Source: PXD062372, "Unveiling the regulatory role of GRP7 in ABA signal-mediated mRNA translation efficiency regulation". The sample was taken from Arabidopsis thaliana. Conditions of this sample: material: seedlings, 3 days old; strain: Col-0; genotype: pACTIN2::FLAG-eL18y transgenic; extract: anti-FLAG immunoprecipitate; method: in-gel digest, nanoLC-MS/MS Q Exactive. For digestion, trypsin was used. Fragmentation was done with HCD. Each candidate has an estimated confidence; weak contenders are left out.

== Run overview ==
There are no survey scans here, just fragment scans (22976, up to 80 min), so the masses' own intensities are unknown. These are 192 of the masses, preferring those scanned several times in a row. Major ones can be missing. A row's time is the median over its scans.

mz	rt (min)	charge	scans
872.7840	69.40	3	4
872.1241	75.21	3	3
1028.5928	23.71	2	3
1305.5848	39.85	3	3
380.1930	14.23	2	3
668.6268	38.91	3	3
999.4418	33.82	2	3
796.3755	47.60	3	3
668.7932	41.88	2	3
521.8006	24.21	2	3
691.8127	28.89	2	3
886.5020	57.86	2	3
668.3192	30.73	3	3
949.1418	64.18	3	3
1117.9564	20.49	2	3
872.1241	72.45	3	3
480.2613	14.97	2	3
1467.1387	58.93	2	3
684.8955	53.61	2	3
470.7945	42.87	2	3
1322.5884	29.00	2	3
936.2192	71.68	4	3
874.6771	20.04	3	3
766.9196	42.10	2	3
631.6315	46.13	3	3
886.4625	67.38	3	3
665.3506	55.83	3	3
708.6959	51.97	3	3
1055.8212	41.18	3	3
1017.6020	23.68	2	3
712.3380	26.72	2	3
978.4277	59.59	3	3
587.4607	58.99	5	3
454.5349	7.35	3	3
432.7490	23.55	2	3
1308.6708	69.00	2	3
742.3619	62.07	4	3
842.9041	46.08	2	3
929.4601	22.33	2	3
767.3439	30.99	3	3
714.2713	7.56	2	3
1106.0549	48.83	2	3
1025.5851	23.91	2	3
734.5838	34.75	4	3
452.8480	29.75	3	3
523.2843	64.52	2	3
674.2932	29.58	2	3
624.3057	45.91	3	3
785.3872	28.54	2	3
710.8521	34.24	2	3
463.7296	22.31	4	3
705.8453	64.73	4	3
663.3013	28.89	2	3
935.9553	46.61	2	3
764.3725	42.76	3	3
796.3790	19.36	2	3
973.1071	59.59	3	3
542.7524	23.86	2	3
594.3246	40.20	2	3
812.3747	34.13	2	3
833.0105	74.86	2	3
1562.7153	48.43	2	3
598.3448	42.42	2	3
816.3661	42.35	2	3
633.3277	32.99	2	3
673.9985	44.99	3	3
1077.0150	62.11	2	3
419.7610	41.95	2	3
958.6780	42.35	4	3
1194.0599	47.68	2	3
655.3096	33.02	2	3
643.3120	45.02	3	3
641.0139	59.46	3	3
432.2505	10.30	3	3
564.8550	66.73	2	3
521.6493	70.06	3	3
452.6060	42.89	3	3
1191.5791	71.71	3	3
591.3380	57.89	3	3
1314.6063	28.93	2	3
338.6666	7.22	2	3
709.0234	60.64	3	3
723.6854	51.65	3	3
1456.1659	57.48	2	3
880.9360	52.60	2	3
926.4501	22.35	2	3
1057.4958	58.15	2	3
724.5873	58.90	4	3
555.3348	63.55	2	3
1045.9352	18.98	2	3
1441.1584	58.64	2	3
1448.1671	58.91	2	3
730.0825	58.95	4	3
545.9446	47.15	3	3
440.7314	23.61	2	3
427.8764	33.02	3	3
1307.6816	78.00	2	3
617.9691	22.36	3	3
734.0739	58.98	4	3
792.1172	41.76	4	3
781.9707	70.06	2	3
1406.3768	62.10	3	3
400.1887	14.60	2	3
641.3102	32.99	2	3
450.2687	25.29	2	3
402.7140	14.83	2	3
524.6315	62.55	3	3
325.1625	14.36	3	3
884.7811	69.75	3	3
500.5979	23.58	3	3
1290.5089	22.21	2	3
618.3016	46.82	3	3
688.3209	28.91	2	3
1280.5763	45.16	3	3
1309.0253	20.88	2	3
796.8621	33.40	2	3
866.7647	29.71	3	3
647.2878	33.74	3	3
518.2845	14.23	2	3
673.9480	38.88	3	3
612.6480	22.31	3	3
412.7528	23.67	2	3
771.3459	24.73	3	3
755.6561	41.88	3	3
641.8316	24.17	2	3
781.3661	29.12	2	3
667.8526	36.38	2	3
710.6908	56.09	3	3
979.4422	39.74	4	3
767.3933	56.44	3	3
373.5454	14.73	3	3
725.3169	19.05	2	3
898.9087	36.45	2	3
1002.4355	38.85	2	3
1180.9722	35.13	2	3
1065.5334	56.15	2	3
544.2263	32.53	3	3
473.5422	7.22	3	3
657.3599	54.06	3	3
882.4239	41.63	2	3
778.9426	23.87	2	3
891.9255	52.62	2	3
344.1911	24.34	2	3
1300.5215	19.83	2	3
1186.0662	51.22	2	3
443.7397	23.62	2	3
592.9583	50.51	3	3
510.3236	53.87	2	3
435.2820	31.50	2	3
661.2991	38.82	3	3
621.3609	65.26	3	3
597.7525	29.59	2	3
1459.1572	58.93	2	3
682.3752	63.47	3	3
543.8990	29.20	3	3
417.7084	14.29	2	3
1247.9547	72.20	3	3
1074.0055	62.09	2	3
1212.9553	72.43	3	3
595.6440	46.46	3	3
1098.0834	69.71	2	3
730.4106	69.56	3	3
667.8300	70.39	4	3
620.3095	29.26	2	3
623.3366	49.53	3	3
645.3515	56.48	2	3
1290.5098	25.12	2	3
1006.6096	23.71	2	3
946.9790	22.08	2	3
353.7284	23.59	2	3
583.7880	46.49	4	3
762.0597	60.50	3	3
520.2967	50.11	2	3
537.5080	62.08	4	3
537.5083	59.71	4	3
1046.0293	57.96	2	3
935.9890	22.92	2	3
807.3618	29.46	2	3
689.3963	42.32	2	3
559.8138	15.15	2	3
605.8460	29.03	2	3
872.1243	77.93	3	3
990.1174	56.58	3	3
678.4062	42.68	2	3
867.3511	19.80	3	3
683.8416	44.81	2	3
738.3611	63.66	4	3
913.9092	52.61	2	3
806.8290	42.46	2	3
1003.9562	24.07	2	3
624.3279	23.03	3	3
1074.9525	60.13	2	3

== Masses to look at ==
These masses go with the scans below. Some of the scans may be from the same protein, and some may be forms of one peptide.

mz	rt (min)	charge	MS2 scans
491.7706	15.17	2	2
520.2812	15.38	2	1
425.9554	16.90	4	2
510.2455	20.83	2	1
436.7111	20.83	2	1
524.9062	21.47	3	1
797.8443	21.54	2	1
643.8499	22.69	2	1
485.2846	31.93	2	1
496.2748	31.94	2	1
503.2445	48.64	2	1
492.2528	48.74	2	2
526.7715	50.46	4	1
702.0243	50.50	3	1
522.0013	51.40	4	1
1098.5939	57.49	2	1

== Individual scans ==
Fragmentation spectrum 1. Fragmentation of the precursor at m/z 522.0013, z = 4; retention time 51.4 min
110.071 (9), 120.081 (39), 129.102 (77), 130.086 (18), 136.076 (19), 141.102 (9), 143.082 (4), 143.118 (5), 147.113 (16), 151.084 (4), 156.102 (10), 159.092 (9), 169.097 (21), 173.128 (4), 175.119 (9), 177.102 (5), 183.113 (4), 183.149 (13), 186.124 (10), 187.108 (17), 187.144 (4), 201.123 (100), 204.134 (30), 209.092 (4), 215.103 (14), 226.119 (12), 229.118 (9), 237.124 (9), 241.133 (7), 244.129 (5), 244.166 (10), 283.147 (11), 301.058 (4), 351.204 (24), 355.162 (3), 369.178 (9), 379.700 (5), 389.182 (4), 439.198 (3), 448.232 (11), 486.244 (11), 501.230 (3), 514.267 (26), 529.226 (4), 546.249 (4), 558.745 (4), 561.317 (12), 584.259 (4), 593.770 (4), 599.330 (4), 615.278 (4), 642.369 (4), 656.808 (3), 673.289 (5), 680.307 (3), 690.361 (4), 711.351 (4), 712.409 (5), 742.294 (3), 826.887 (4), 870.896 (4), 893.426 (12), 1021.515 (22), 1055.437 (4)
Candidate: VDISGVTLDKFDDKYFGK plus a calcium ion in place of two protons (+37.947 Da), site not determined, 0.40
Protein: Large ribosomal subunit protein eL6y (RPL6B, Q9C9C6) (or a close relative), if the peptide is right
Fragment matches: 147.113 is y1; 204.134 is y2; 351.204 is y3; 514.267 is y4; 642.369 is y5; 529.226 is y8²⁺; 215.103 is b2; 129.102 is y1-H2O; 130.086 is y1-NH3; 186.124 is y2-H2O; 584.259 is y9-H2O²⁺; 826.887 is y14-H2O²⁺; 870.896 is y15-NH3²⁺; 187.108 is a2; 226.119 is internal-SGV-H2O; 244.129 is internal-SGV; 120.081 is imm(F); 136.076 is imm(Y)

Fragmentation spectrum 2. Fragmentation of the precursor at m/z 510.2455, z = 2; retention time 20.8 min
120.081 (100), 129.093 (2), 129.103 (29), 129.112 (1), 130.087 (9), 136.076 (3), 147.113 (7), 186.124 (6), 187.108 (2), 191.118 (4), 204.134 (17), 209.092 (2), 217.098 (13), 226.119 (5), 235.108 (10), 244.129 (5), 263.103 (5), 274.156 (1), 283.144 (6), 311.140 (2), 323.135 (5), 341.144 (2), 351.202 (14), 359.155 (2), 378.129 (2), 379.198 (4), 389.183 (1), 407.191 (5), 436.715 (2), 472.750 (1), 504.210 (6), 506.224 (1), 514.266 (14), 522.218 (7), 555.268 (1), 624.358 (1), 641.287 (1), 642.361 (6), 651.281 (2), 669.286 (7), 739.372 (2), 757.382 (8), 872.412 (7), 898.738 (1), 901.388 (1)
Candidate: FDDKYFGK, 0.99
Protein: Large ribosomal subunit protein eL6y (RPL6B, Q9C9C6) (or a close relative)
Fragment matches: 147.113 is y1; 204.134 is y2; 351.202 is y3; 514.266 is y4; 642.361 is y5; 757.382 is y6; 379.198 is y6²⁺; 872.412 is y7; 436.715 is y7²⁺; 263.103 is b2; 378.129 is b3; 506.224 is b4; 669.286 is b5; 129.103 is y1-H2O; 130.087 is y1-NH3; 186.124 is y2-H2O; 187.108 is y2-NH3; 739.372 is y6-H2O; 651.281 is b5-H2O; 235.108 is a2; 244.129 is internal-DK; 283.144 is internal-YF-CO; 311.140 is internal-YF; 359.155 is internal-DDK; 407.191 is internal-DKY; 522.218 is internal-DDKY; 120.081 is imm(F); 136.076 is imm(Y)

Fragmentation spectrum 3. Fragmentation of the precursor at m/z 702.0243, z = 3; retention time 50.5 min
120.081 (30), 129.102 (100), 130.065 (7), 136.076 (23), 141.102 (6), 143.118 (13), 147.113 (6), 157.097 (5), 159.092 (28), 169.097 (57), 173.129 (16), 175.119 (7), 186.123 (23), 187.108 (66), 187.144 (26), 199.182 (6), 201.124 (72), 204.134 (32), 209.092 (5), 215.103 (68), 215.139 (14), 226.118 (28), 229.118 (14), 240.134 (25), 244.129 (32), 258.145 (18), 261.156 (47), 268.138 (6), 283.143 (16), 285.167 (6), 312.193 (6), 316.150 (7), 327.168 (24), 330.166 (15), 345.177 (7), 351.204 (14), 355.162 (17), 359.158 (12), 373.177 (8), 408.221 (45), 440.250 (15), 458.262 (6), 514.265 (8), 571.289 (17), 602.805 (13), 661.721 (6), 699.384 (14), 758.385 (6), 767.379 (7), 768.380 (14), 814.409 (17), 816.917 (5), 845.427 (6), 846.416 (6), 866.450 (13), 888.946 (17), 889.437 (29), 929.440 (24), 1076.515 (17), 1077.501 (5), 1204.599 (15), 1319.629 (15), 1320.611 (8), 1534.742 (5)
Relative to scan 2, this peptide measures about 1084.57 Da heavier. Shared peaks include that scan's y1, y2, y3 and y4.
Candidate: VDISGVTLDKFDDK(cam)YFGK, 0.55; VDISGVTLDKFDD(cam)KYFGK, 0.05; VDISGVTLDKFDDKYFGK(cam), 0.05
Protein: Large ribosomal subunit protein eL6y (RPL6B, Q9C9C6) (or a close relative), if the peptide is right
Fragment matches, assuming the first: 147.113 is y1; 204.134 is y2; 351.204 is y3; 514.265 is y4; 699.384 is y5; 814.409 is y6; 929.440 is y7; 1076.515 is y8; 1204.599 is y9; 602.805 is y9²⁺; 1319.629 is y10; 767.379 is y12²⁺; 816.917 is y13²⁺; 845.427 is y14²⁺; 888.946 is y15²⁺; 215.103 is b2; 129.102 is y1-H2O; 186.123 is y2-H2O; 758.385 is y12-H2O²⁺; 187.108 is a2; 226.118 is internal-SGV-H2O; 240.134 is internal-ISG-H2O; 244.129 is internal-SGV; 258.145 is internal-ISG; 316.150 is internal-DIS; 330.166 is internal-TLD; 345.177 is internal-SGVT; 458.262 is internal-TLDK; 120.081 is imm(F); 136.076 is imm(Y)

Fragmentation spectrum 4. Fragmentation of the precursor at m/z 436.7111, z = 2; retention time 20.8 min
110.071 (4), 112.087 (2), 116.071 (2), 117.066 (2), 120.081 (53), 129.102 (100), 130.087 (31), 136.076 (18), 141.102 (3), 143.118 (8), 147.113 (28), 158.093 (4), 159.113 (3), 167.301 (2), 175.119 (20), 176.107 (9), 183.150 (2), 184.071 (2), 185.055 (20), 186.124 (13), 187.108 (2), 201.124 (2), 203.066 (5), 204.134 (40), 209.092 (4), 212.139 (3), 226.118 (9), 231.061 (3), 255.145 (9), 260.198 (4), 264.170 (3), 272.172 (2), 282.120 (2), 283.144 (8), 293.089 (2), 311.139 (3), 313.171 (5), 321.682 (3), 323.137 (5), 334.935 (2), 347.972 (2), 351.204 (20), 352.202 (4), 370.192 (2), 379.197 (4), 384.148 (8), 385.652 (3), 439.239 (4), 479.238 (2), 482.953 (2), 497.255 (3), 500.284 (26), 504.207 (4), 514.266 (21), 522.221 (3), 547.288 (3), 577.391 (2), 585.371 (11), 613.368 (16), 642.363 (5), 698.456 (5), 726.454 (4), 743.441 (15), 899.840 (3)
Relative to scan 2, this peptide measures about 147.07 Da lighter. The peaks in common include that scan's y1, y2, y3, y4, y5 and y6²⁺. Shifted by that mass: scan 2's b3 to 231.061 (b2 here), b5 to 522.221 (b4 here).
Candidate: DDKYFGK, 0.99
Protein: Large ribosomal subunit protein eL6y (RPL6B, Q9C9C6) (or a close relative)
Fragment matches: 147.113 is y1; 204.134 is y2; 351.204 is y3; 514.266 is y4; 642.363 is y5; 321.682 is y5²⁺; 379.197 is y6²⁺; 231.061 is b2; 522.221 is b4; 129.102 is y1-H2O; 130.087 is y1-NH3; 186.124 is y2-H2O; 187.108 is y2-NH3; 313.171 is y5-NH3²⁺; 370.192 is y6-H2O²⁺; 504.207 is b4-H2O; 203.066 is a2; 283.144 is internal-YF-CO; 311.139 is internal-YF; 120.081 is imm(F); 136.076 is imm(Y)

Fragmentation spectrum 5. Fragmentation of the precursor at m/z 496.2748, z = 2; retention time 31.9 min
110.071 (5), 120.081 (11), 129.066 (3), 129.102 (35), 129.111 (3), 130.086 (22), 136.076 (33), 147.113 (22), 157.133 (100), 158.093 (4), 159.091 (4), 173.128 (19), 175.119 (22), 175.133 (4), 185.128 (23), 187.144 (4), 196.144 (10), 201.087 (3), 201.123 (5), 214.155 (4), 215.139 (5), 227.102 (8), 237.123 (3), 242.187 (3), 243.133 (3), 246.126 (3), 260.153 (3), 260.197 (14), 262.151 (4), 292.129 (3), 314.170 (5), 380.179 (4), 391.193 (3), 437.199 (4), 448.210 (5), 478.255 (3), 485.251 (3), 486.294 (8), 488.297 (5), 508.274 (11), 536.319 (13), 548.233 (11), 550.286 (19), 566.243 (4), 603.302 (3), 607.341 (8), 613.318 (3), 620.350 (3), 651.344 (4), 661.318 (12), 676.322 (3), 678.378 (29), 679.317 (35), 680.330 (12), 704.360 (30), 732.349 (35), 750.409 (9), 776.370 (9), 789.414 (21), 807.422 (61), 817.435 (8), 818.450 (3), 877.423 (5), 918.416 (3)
Candidate: AIEAVPELK, carrying a sodium ion in place of a proton (+21.982 Da) at an undetermined site, 0.90
Protein: Large ribosomal subunit protein eL6y (RPL6B, Q9C9C6) (or a close relative)
Fragment matches: 147.113 is y1; 260.197 is y2; 508.274 is y4; 607.341 is y5; 678.378 is y6; 807.422 is y7; 185.128 is b2; 314.170 is b3; 732.349 is b7; 129.102 is y1-H2O; 130.086 is y1-NH3; 242.187 is y2-H2O; 246.126 is y4-NH3²⁺; 789.414 is y7-H2O; 157.133 is a2; 704.360 is a7; 201.087 is internal-EA; 215.139 is internal-IE-CO; 243.133 is internal-IE

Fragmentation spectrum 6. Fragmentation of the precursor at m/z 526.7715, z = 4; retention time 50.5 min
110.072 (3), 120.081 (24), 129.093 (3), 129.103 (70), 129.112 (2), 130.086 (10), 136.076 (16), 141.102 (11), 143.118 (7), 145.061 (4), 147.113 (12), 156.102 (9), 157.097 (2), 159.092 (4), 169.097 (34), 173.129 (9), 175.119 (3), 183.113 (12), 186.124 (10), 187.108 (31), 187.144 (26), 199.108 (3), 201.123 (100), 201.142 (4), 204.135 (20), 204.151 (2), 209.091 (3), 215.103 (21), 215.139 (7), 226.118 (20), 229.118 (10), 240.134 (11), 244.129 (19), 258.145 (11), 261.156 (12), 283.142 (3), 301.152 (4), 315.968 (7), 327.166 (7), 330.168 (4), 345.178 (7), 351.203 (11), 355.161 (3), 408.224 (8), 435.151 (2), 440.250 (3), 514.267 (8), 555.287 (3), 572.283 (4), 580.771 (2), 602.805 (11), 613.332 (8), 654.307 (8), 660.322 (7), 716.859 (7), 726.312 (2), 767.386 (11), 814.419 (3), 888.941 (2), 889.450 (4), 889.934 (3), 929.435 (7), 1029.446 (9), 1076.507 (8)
Candidate: VDISGVTLDKFDD(cam)KYFGK, 0.50; VDISGVTLDKFDDK(cam)YFGK, 0.15; VDISGVTLDKFD(cam)DKYFGK, 0.10
Protein: Large ribosomal subunit protein eL6y (RPL6B, Q9C9C6) (or a close relative), if the peptide is right
Fragment matches, assuming the first: 147.113 is y1; 204.135 is y2; 351.203 is y3; 514.267 is y4; 814.419 is y6; 929.435 is y7; 1076.507 is y8; 602.805 is y9²⁺; 660.322 is y10²⁺; 716.859 is y11²⁺; 767.386 is y12²⁺; 888.941 is y15²⁺; 215.103 is b2; 129.103 is y1-H2O; 130.086 is y1-NH3; 186.124 is y2-H2O; 187.108 is a2; 226.118 is internal-SGV-H2O; 240.134 is internal-ISG-H2O; 244.129 is internal-SGV; 258.145 is internal-ISG; 330.168 is internal-TLD; 345.178 is internal-SGVT; 435.151 is internal-FDD(cam); 120.081 is imm(F); 136.076 is imm(Y); 889.450 is y15²⁺ M+1

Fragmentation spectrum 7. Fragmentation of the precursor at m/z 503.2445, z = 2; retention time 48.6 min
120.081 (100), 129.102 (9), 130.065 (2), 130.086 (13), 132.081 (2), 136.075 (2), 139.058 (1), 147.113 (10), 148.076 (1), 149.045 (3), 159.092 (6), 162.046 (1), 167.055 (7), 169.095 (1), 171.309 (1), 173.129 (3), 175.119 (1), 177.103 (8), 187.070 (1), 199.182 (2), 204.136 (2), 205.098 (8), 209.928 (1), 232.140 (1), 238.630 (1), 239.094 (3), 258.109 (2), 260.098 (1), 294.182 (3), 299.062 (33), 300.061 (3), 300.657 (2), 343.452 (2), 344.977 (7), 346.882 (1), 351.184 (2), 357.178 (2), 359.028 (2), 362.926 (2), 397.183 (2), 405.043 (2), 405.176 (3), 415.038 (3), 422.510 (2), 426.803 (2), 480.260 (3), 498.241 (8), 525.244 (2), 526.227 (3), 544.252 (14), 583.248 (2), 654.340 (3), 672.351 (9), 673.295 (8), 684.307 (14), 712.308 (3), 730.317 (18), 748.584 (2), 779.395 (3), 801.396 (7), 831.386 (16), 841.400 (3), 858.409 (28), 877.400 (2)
Candidate: unassigned

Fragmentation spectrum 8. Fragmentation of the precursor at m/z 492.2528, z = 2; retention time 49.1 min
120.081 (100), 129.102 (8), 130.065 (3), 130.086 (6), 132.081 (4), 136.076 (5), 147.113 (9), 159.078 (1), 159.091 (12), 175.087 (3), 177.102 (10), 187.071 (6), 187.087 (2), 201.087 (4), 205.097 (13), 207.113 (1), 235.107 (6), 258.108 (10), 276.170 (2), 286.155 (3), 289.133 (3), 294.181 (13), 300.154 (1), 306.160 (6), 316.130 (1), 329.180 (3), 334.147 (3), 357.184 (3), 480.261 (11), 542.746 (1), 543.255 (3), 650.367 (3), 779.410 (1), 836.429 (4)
Candidate: FGEAVWFK, 0.99
Protein: Chlorophyll a-b binding protein 2, chloroplastic (LHCB1.1, P0CJ48) (or a close relative)
Fragment matches: 147.113 is y1; 294.181 is y2; 480.261 is y3; 650.367 is y5; 779.410 is y6; 836.429 is y7; 205.097 is b2; 129.102 is y1-H2O; 130.086 is y1-NH3; 276.170 is y2-H2O; 187.087 is b2-H2O; 316.130 is b3-H2O; 177.102 is a2; 187.071 is internal-GE; 201.087 is internal-EA; 258.108 is internal-GEA; 286.155 is internal-VW; 300.154 is internal-EAV; 120.081 is imm(F); 159.091 is imm(W)

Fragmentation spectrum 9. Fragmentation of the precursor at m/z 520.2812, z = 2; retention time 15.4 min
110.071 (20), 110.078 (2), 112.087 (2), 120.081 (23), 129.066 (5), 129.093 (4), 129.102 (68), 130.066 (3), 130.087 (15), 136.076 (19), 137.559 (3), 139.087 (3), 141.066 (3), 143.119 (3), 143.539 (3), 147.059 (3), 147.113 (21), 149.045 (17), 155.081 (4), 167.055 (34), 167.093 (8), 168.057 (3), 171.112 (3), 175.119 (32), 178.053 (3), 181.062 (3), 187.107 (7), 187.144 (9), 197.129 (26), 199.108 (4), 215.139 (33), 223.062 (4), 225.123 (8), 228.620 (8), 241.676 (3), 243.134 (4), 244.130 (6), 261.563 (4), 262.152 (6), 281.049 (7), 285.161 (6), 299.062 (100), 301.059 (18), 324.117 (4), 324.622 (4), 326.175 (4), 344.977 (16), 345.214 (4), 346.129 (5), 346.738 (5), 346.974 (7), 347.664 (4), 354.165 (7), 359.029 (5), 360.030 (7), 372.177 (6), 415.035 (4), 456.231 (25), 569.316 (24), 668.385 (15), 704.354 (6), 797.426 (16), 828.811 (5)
Candidate: ELEVIH(cam)SR, 0.90
Protein: Chlorophyll a-b binding protein 2, chloroplastic (LHCB1.1, P0CJ48) (or a close relative)
Fragment matches: 175.119 is y1; 262.152 is y2; 456.231 is y3; 569.316 is y4; 285.161 is y4²⁺; 668.385 is y5; 797.426 is y6; 243.134 is b2; 372.177 is b3; 225.123 is b2-H2O; 354.165 is b3-H2O; 215.139 is a2; 110.071 is imm(H); 112.087 is imm(R-NH3)

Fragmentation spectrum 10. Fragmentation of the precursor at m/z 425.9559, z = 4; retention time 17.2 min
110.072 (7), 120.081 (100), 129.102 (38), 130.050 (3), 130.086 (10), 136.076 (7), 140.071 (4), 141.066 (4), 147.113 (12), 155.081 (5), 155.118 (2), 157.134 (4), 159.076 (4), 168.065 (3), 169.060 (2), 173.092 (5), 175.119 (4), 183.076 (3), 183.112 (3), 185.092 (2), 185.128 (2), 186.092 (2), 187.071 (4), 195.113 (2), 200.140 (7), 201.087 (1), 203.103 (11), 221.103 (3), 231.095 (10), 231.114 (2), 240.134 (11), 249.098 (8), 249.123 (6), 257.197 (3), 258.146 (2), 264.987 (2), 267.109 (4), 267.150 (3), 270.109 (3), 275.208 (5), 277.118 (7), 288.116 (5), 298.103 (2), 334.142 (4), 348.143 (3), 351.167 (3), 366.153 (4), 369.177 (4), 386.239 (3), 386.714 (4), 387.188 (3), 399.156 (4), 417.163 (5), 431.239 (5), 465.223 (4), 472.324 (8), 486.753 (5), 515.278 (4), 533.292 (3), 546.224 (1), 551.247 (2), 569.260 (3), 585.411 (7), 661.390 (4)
Candidate: TEGEFFEAEKEEKK, 0.99
Protein: Large ribosomal subunit protein eL6y (RPL6B, Q9C9C6) (or a close relative)
Fragment matches: 147.113 is y1; 275.208 is y2; 533.292 is y4; 267.150 is y4²⁺; 661.390 is y5; 431.239 is y7²⁺; 231.095 is b2; 288.116 is b3; 417.163 is b4; 129.102 is y1-H2O; 130.086 is y1-NH3; 257.197 is y2-H2O; 386.239 is y3-H2O; 515.278 is y4-H2O; 258.146 is y4-H2O²⁺; 386.714 is y6-H2O²⁺; 486.753 is y8-H2O²⁺; 270.109 is b3-H2O; 399.156 is b4-H2O; 546.224 is b5-H2O; 203.103 is a2; 159.076 is internal-EG-CO; 169.060 is internal-EG-H2O; 173.092 is internal-EA-CO; 183.076 is internal-EA-H2O; 187.071 is internal-EG; 201.087 is internal-EA; 249.123 is internal-EF-CO; 277.118 is internal-EF; 334.142 is internal-GEF; 369.177 is internal-EKE-H2O; 387.188 is internal-EKE; 120.081 is imm(F)

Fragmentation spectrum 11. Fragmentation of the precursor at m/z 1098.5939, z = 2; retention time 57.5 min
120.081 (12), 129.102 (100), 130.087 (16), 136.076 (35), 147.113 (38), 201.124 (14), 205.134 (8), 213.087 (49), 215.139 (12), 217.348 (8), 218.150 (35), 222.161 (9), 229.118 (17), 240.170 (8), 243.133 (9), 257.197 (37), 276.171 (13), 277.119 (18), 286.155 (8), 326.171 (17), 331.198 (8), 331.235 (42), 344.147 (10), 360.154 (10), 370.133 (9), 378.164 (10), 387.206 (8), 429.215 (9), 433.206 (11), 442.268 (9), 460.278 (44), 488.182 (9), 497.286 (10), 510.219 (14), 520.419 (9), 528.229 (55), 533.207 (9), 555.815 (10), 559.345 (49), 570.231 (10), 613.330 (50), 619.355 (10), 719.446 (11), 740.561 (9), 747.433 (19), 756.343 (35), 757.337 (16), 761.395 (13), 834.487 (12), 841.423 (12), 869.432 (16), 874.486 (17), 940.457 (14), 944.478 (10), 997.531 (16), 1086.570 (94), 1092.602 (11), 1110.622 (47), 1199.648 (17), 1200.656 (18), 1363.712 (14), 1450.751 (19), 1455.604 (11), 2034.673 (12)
Candidate: KKFETLSYLPDLSDVELAK, 0.99
Protein: Ribulose bisphosphate carboxylase small subunit 3B, chloroplastic (RBCS-3B, P10798) (or a close relative)
Fragment matches: 147.113 is y1; 218.150 is y2; 331.235 is y3; 460.278 is y4; 559.345 is y5; 761.395 is y7; 874.486 is y8; 1086.570 is y10; 1199.648 is y11; 257.197 is b2; 747.433 is b6; 997.531 is b8; 1110.622 is b9; 555.815 is b9²⁺; 129.102 is y1-H2O; 130.087 is y1-NH3; 201.124 is y2-NH3; 442.268 is y4-H2O; 240.170 is b2-NH3; 1092.602 is b9-H2O; 719.446 is a6; 213.087 is internal-PD; 215.139 is internal-TL; 229.118 is internal-DL; 243.133 is internal-EL; 276.171 is internal-KF; 277.119 is internal-FE; 326.171 is internal-LPD; 344.147 is internal-DVE; 360.154 is internal-FET-H2O; 378.164 is internal-FET; 528.229 is internal-PDLSD; 120.081 is imm(F); 136.076 is imm(Y); 1200.656 is y11 M+1

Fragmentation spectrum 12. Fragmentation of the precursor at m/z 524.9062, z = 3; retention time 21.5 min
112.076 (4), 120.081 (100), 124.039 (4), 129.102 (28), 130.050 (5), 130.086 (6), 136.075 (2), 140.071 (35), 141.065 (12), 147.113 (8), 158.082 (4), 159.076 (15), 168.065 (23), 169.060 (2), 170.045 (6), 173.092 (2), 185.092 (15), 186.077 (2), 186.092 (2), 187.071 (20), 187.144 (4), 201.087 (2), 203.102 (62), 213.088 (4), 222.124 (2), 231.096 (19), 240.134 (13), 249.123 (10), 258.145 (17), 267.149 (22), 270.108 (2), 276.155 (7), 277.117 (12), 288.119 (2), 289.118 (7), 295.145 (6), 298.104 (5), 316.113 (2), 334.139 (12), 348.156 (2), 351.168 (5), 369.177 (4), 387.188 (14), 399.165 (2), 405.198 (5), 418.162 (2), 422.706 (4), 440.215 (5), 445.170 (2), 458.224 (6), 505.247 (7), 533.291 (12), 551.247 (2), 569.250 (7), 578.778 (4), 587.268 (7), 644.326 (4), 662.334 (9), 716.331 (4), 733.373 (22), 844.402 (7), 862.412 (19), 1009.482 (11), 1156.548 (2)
Compared with scan 10, this peptide measures about 128.10 Da lighter. Recurring here: scan 10's b2, b3 and y1. Shifted by that mass, divided by the ion's charge: scan 10's y4 to 405.198 (y3 here), y4²⁺ to 203.102 (y3²⁺ here), y5 to 533.291 (y4 here).
Candidate: TEGEFFEAEKEEK, 0.99
Protein: Large ribosomal subunit protein eL6y (RPL6B, Q9C9C6) (or a close relative)
Fragment matches: 147.113 is y1; 276.155 is y2; 405.198 is y3; 203.102 is y3²⁺; 533.291 is y4; 267.149 is y4²⁺; 662.334 is y5; 733.373 is y6; 862.412 is y7; 1009.482 is y8; 505.247 is y8²⁺; 1156.548 is y9; 578.778 is y9²⁺; 231.096 is b2; 288.119 is b3; 129.102 is y1-H2O; 130.086 is y1-NH3; 258.145 is y2-H2O; 387.188 is y3-H2O; 644.326 is y5-H2O; 844.402 is y7-H2O; 422.706 is y7-H2O²⁺; 213.088 is b2-H2O; 270.108 is b3-H2O; 159.076 is internal-EG-CO; 169.060 is internal-EG-H2O; 173.092 is internal-EA-CO; 187.071 is internal-EG; 201.087 is internal-EA; 249.123 is internal-EF-CO; 277.117 is internal-EF; 295.145 is internal-FF; 298.104 is internal-EGE-H2O; 316.113 is internal-EGE; 334.139 is internal-GEF; 348.156 is internal-FEA; 458.224 is internal-EAEK; 120.081 is imm(F)

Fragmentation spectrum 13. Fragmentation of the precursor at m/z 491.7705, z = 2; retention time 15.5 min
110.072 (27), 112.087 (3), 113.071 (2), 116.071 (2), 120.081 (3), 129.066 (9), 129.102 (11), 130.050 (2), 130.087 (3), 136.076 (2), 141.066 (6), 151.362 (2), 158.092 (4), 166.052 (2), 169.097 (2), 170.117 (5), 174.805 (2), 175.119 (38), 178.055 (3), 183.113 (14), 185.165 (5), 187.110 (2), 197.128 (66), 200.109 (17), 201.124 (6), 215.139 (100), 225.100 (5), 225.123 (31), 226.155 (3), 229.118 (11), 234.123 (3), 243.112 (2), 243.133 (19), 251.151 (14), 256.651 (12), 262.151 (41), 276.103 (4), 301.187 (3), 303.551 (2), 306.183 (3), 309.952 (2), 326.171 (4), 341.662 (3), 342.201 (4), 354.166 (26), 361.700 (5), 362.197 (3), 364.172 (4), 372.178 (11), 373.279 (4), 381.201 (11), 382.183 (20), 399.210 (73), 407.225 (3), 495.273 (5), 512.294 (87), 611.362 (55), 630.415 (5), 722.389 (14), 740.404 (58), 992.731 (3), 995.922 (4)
Relative to scan 9, this peptide measures about 57.02 Da lighter. Shared peaks include that scan's b2, b3, y1 and y2. Moved by the same mass, divided by the ion's charge: that scan's y3 to 399.210, y4 to 512.294, y4²⁺ to 256.651, y5 to 611.362, y6 to 740.404.
Candidate: ELEVIHSR, 0.99
Protein: Chlorophyll a-b binding protein 2, chloroplastic (LHCB1.1, P0CJ48) (or a close relative)
Fragment matches: 175.119 is y1; 262.151 is y2; 399.210 is y3; 512.294 is y4; 256.651 is y4²⁺; 611.362 is y5; 306.183 is y5²⁺; 740.404 is y6; 243.133 is b2; 372.178 is b3; 158.092 is y1-NH3; 381.201 is y3-H2O; 382.183 is y3-NH3; 722.389 is y6-H2O; 361.700 is y6-H2O²⁺; 362.197 is y6-NH3²⁺; 225.123 is b2-H2O; 354.166 is b3-H2O; 215.139 is a2; 201.124 is internal-EV-CO; 225.100 is internal-HS; 229.118 is internal-EV; 251.151 is internal-IH; 342.201 is internal-LEV; 110.072 is imm(H); 112.087 is imm(R-NH3)

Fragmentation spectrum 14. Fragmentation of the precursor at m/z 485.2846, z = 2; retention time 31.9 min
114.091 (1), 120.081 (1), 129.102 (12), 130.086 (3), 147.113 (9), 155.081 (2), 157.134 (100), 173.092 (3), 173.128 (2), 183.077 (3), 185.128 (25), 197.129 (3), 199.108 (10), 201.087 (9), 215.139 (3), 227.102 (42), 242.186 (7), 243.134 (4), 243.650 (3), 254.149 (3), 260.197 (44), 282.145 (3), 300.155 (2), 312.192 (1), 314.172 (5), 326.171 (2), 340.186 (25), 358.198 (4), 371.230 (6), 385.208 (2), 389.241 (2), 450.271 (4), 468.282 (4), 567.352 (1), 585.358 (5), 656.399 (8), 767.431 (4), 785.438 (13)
Compared with scan 5, the neutral mass is about 21.98 Da lighter. The peaks in common include that scan's b2, b3, y1 and y2. Shifted by that mass: that scan's y5 to 585.358, y6 to 656.399, y7 to 785.438.
Candidate: AIEAVPELK, 0.99
Protein: Large ribosomal subunit protein eL6y (RPL6B, Q9C9C6) (or a close relative)
Fragment matches: 147.113 is y1; 260.197 is y2; 389.241 is y3; 243.650 is y4²⁺; 585.358 is y5; 656.399 is y6; 785.438 is y7; 185.128 is b2; 314.172 is b3; 385.208 is b4; 129.102 is y1-H2O; 130.086 is y1-NH3; 242.186 is y2-H2O; 371.230 is y3-H2O; 468.282 is y4-H2O; 567.352 is y5-H2O; 767.431 is y7-H2O; 157.134 is a2; 173.092 is internal-EA-CO; 183.077 is internal-EA-H2O; 197.129 is internal-VP; 199.108 is internal-PE-CO; 201.087 is internal-EA; 215.139 is internal-IE-CO; 227.102 is internal-PE; 243.134 is internal-IE; 282.145 is internal-EAV-H2O; 300.155 is internal-EAV; 326.171 is internal-VPE; 340.186 is internal-PEL

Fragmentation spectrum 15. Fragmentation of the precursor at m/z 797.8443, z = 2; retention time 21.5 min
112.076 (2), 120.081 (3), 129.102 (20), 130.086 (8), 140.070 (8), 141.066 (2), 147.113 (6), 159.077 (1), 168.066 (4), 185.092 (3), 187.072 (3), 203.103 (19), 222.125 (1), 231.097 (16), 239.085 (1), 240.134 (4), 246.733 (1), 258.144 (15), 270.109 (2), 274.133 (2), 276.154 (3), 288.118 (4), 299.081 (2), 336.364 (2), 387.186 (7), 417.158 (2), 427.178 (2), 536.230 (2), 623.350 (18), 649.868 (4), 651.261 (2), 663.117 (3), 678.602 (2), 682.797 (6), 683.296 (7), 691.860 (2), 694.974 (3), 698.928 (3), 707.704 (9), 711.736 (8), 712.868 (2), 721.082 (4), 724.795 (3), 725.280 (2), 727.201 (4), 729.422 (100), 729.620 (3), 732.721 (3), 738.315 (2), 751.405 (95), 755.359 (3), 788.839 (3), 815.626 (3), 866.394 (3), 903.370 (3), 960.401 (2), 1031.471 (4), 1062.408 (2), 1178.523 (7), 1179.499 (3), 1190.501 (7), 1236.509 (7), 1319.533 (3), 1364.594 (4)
Compared with scan 12, the neutral mass is about 21.98 Da heavier. Recurring here: that scan's b2, b3, y1 and y2. Moved by the same mass: that scan's y6 to 755.359, y8 to 1031.471, y9 to 1178.523.
Candidate: TEGEFFEAEKEEK plus a sodium ion in place of a proton (+21.982 Da), site not determined, 0.90
Protein: Large ribosomal subunit protein eL6y (RPL6B, Q9C9C6) (or a close relative)
Fragment matches: 147.113 is y1; 276.154 is y2; 755.359 is y6; 1031.471 is y8; 1178.523 is y9; 1364.594 is y11; 682.797 is y11²⁺; 231.097 is b2; 288.118 is b3; 417.158 is b4; 1062.408 is b9; 1190.501 is b10; 1319.533 is b11; 724.795 is b12²⁺; 129.102 is y1-H2O; 130.086 is y1-NH3; 258.144 is y2-H2O; 387.186 is y3-H2O; 738.315 is y6-NH3; 866.394 is y7-H2O; 270.109 is b3-H2O; 651.261 is b11-H2O²⁺; 203.103 is a2; 788.839 is p-H2O²⁺; 120.081 is imm(F); 683.296 is y11²⁺ M+1

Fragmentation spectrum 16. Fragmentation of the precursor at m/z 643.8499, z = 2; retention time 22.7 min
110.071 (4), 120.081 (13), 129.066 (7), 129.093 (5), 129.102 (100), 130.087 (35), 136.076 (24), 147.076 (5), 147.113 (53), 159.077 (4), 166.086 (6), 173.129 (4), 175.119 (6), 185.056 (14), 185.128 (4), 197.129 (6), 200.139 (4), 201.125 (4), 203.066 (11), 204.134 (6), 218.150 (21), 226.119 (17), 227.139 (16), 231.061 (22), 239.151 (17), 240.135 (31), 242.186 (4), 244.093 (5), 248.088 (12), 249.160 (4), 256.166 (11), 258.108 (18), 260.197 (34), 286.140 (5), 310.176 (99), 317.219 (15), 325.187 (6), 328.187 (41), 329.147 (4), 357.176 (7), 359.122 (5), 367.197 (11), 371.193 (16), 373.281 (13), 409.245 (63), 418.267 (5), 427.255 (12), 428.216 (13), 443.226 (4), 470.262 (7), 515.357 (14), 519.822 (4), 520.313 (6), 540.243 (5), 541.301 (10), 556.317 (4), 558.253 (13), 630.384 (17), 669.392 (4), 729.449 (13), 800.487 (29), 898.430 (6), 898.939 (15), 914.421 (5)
Candidate: DDQKAVDAALIK, 0.99
Protein: Large ribosomal subunit protein eL6y (RPL6B, Q9C9C6) (or a close relative)
Fragment matches: 147.113 is y1; 260.197 is y2; 373.281 is y3; 515.357 is y5; 630.384 is y6; 729.449 is y7; 800.487 is y8; 231.061 is b2; 359.122 is b3; 558.253 is b5; 914.421 is b9; 129.102 is y1-H2O; 130.087 is y1-NH3; 242.186 is y2-H2O; 519.822 is y10-H2O²⁺; 520.313 is y10-NH3²⁺; 540.243 is b5-H2O; 203.066 is a2; 256.166 is internal-AAL; 258.108 is internal-DAA; 286.140 is internal-AVD; 357.176 is internal-AVDA; 371.193 is internal-DAAL; 443.226 is internal-DQKA

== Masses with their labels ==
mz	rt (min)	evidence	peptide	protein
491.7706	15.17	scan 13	ELEVIHSR	LHCB1.1 (or a close relative)
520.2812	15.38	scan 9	ELEVIH(cam)SR	LHCB1.1 (or a close relative)
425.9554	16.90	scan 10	TEGEFFEAEKEEKK	RPL6B (or a close relative)
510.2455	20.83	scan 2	FDDKYFGK	RPL6B (or a close relative)
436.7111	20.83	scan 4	DDKYFGK	RPL6B (or a close relative)
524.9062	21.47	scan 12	TEGEFFEAEKEEK	RPL6B (or a close relative)
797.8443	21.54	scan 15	TEGEFFEAEKEEK with a sodium ion in place of a proton (+21.982 Da) (unlocalised)	RPL6B (or a close relative)
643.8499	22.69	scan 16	DDQKAVDAALIK	RPL6B (or a close relative)
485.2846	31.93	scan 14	AIEAVPELK	RPL6B (or a close relative)
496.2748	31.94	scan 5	AIEAVPELK with a sodium ion in place of a proton (+21.982 Da) (unlocalised)	RPL6B (or a close relative)
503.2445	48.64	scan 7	unknown	-
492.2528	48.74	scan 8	FGEAVWFK	LHCB1.1 (or a close relative)
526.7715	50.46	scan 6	VDISGVTLDKFDD(cam)KYFGK (only a guess)	RPL6B (or a close relative), if the peptide is right
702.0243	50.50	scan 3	VDISGVTLDKFDDK(cam)YFGK (uncertain)	RPL6B (or a close relative), if the peptide is right
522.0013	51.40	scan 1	VDISGVTLDKFDDKYFGK with a calcium ion in place of two protons (+37.947 Da); the site is not settled (only a guess)	RPL6B (or a close relative), if the peptide is right
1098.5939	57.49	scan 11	KKFETLSYLPDLSDVELAK	RBCS-3B (or a close relative)

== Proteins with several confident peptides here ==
- Scans 2, 4, 5, 10, 12, 14, 15 and 16: 6 peptides of Large ribosomal subunit protein eL6y (RPL6B, Q9C9C6). These scans cover residues 156-163, 172-185 and 193-213 of its 233 residues. Each could also come from a close relative. Scans 1, 3 and 6 may belong here too.
- Scans 8, 9 and 13: 2 peptides of Chlorophyll a-b binding protein 2, chloroplastic (LHCB1.1, P0CJ48). These scans cover residues 97-104 and 126-133 of its 267 residues. Each could also come from a close relative.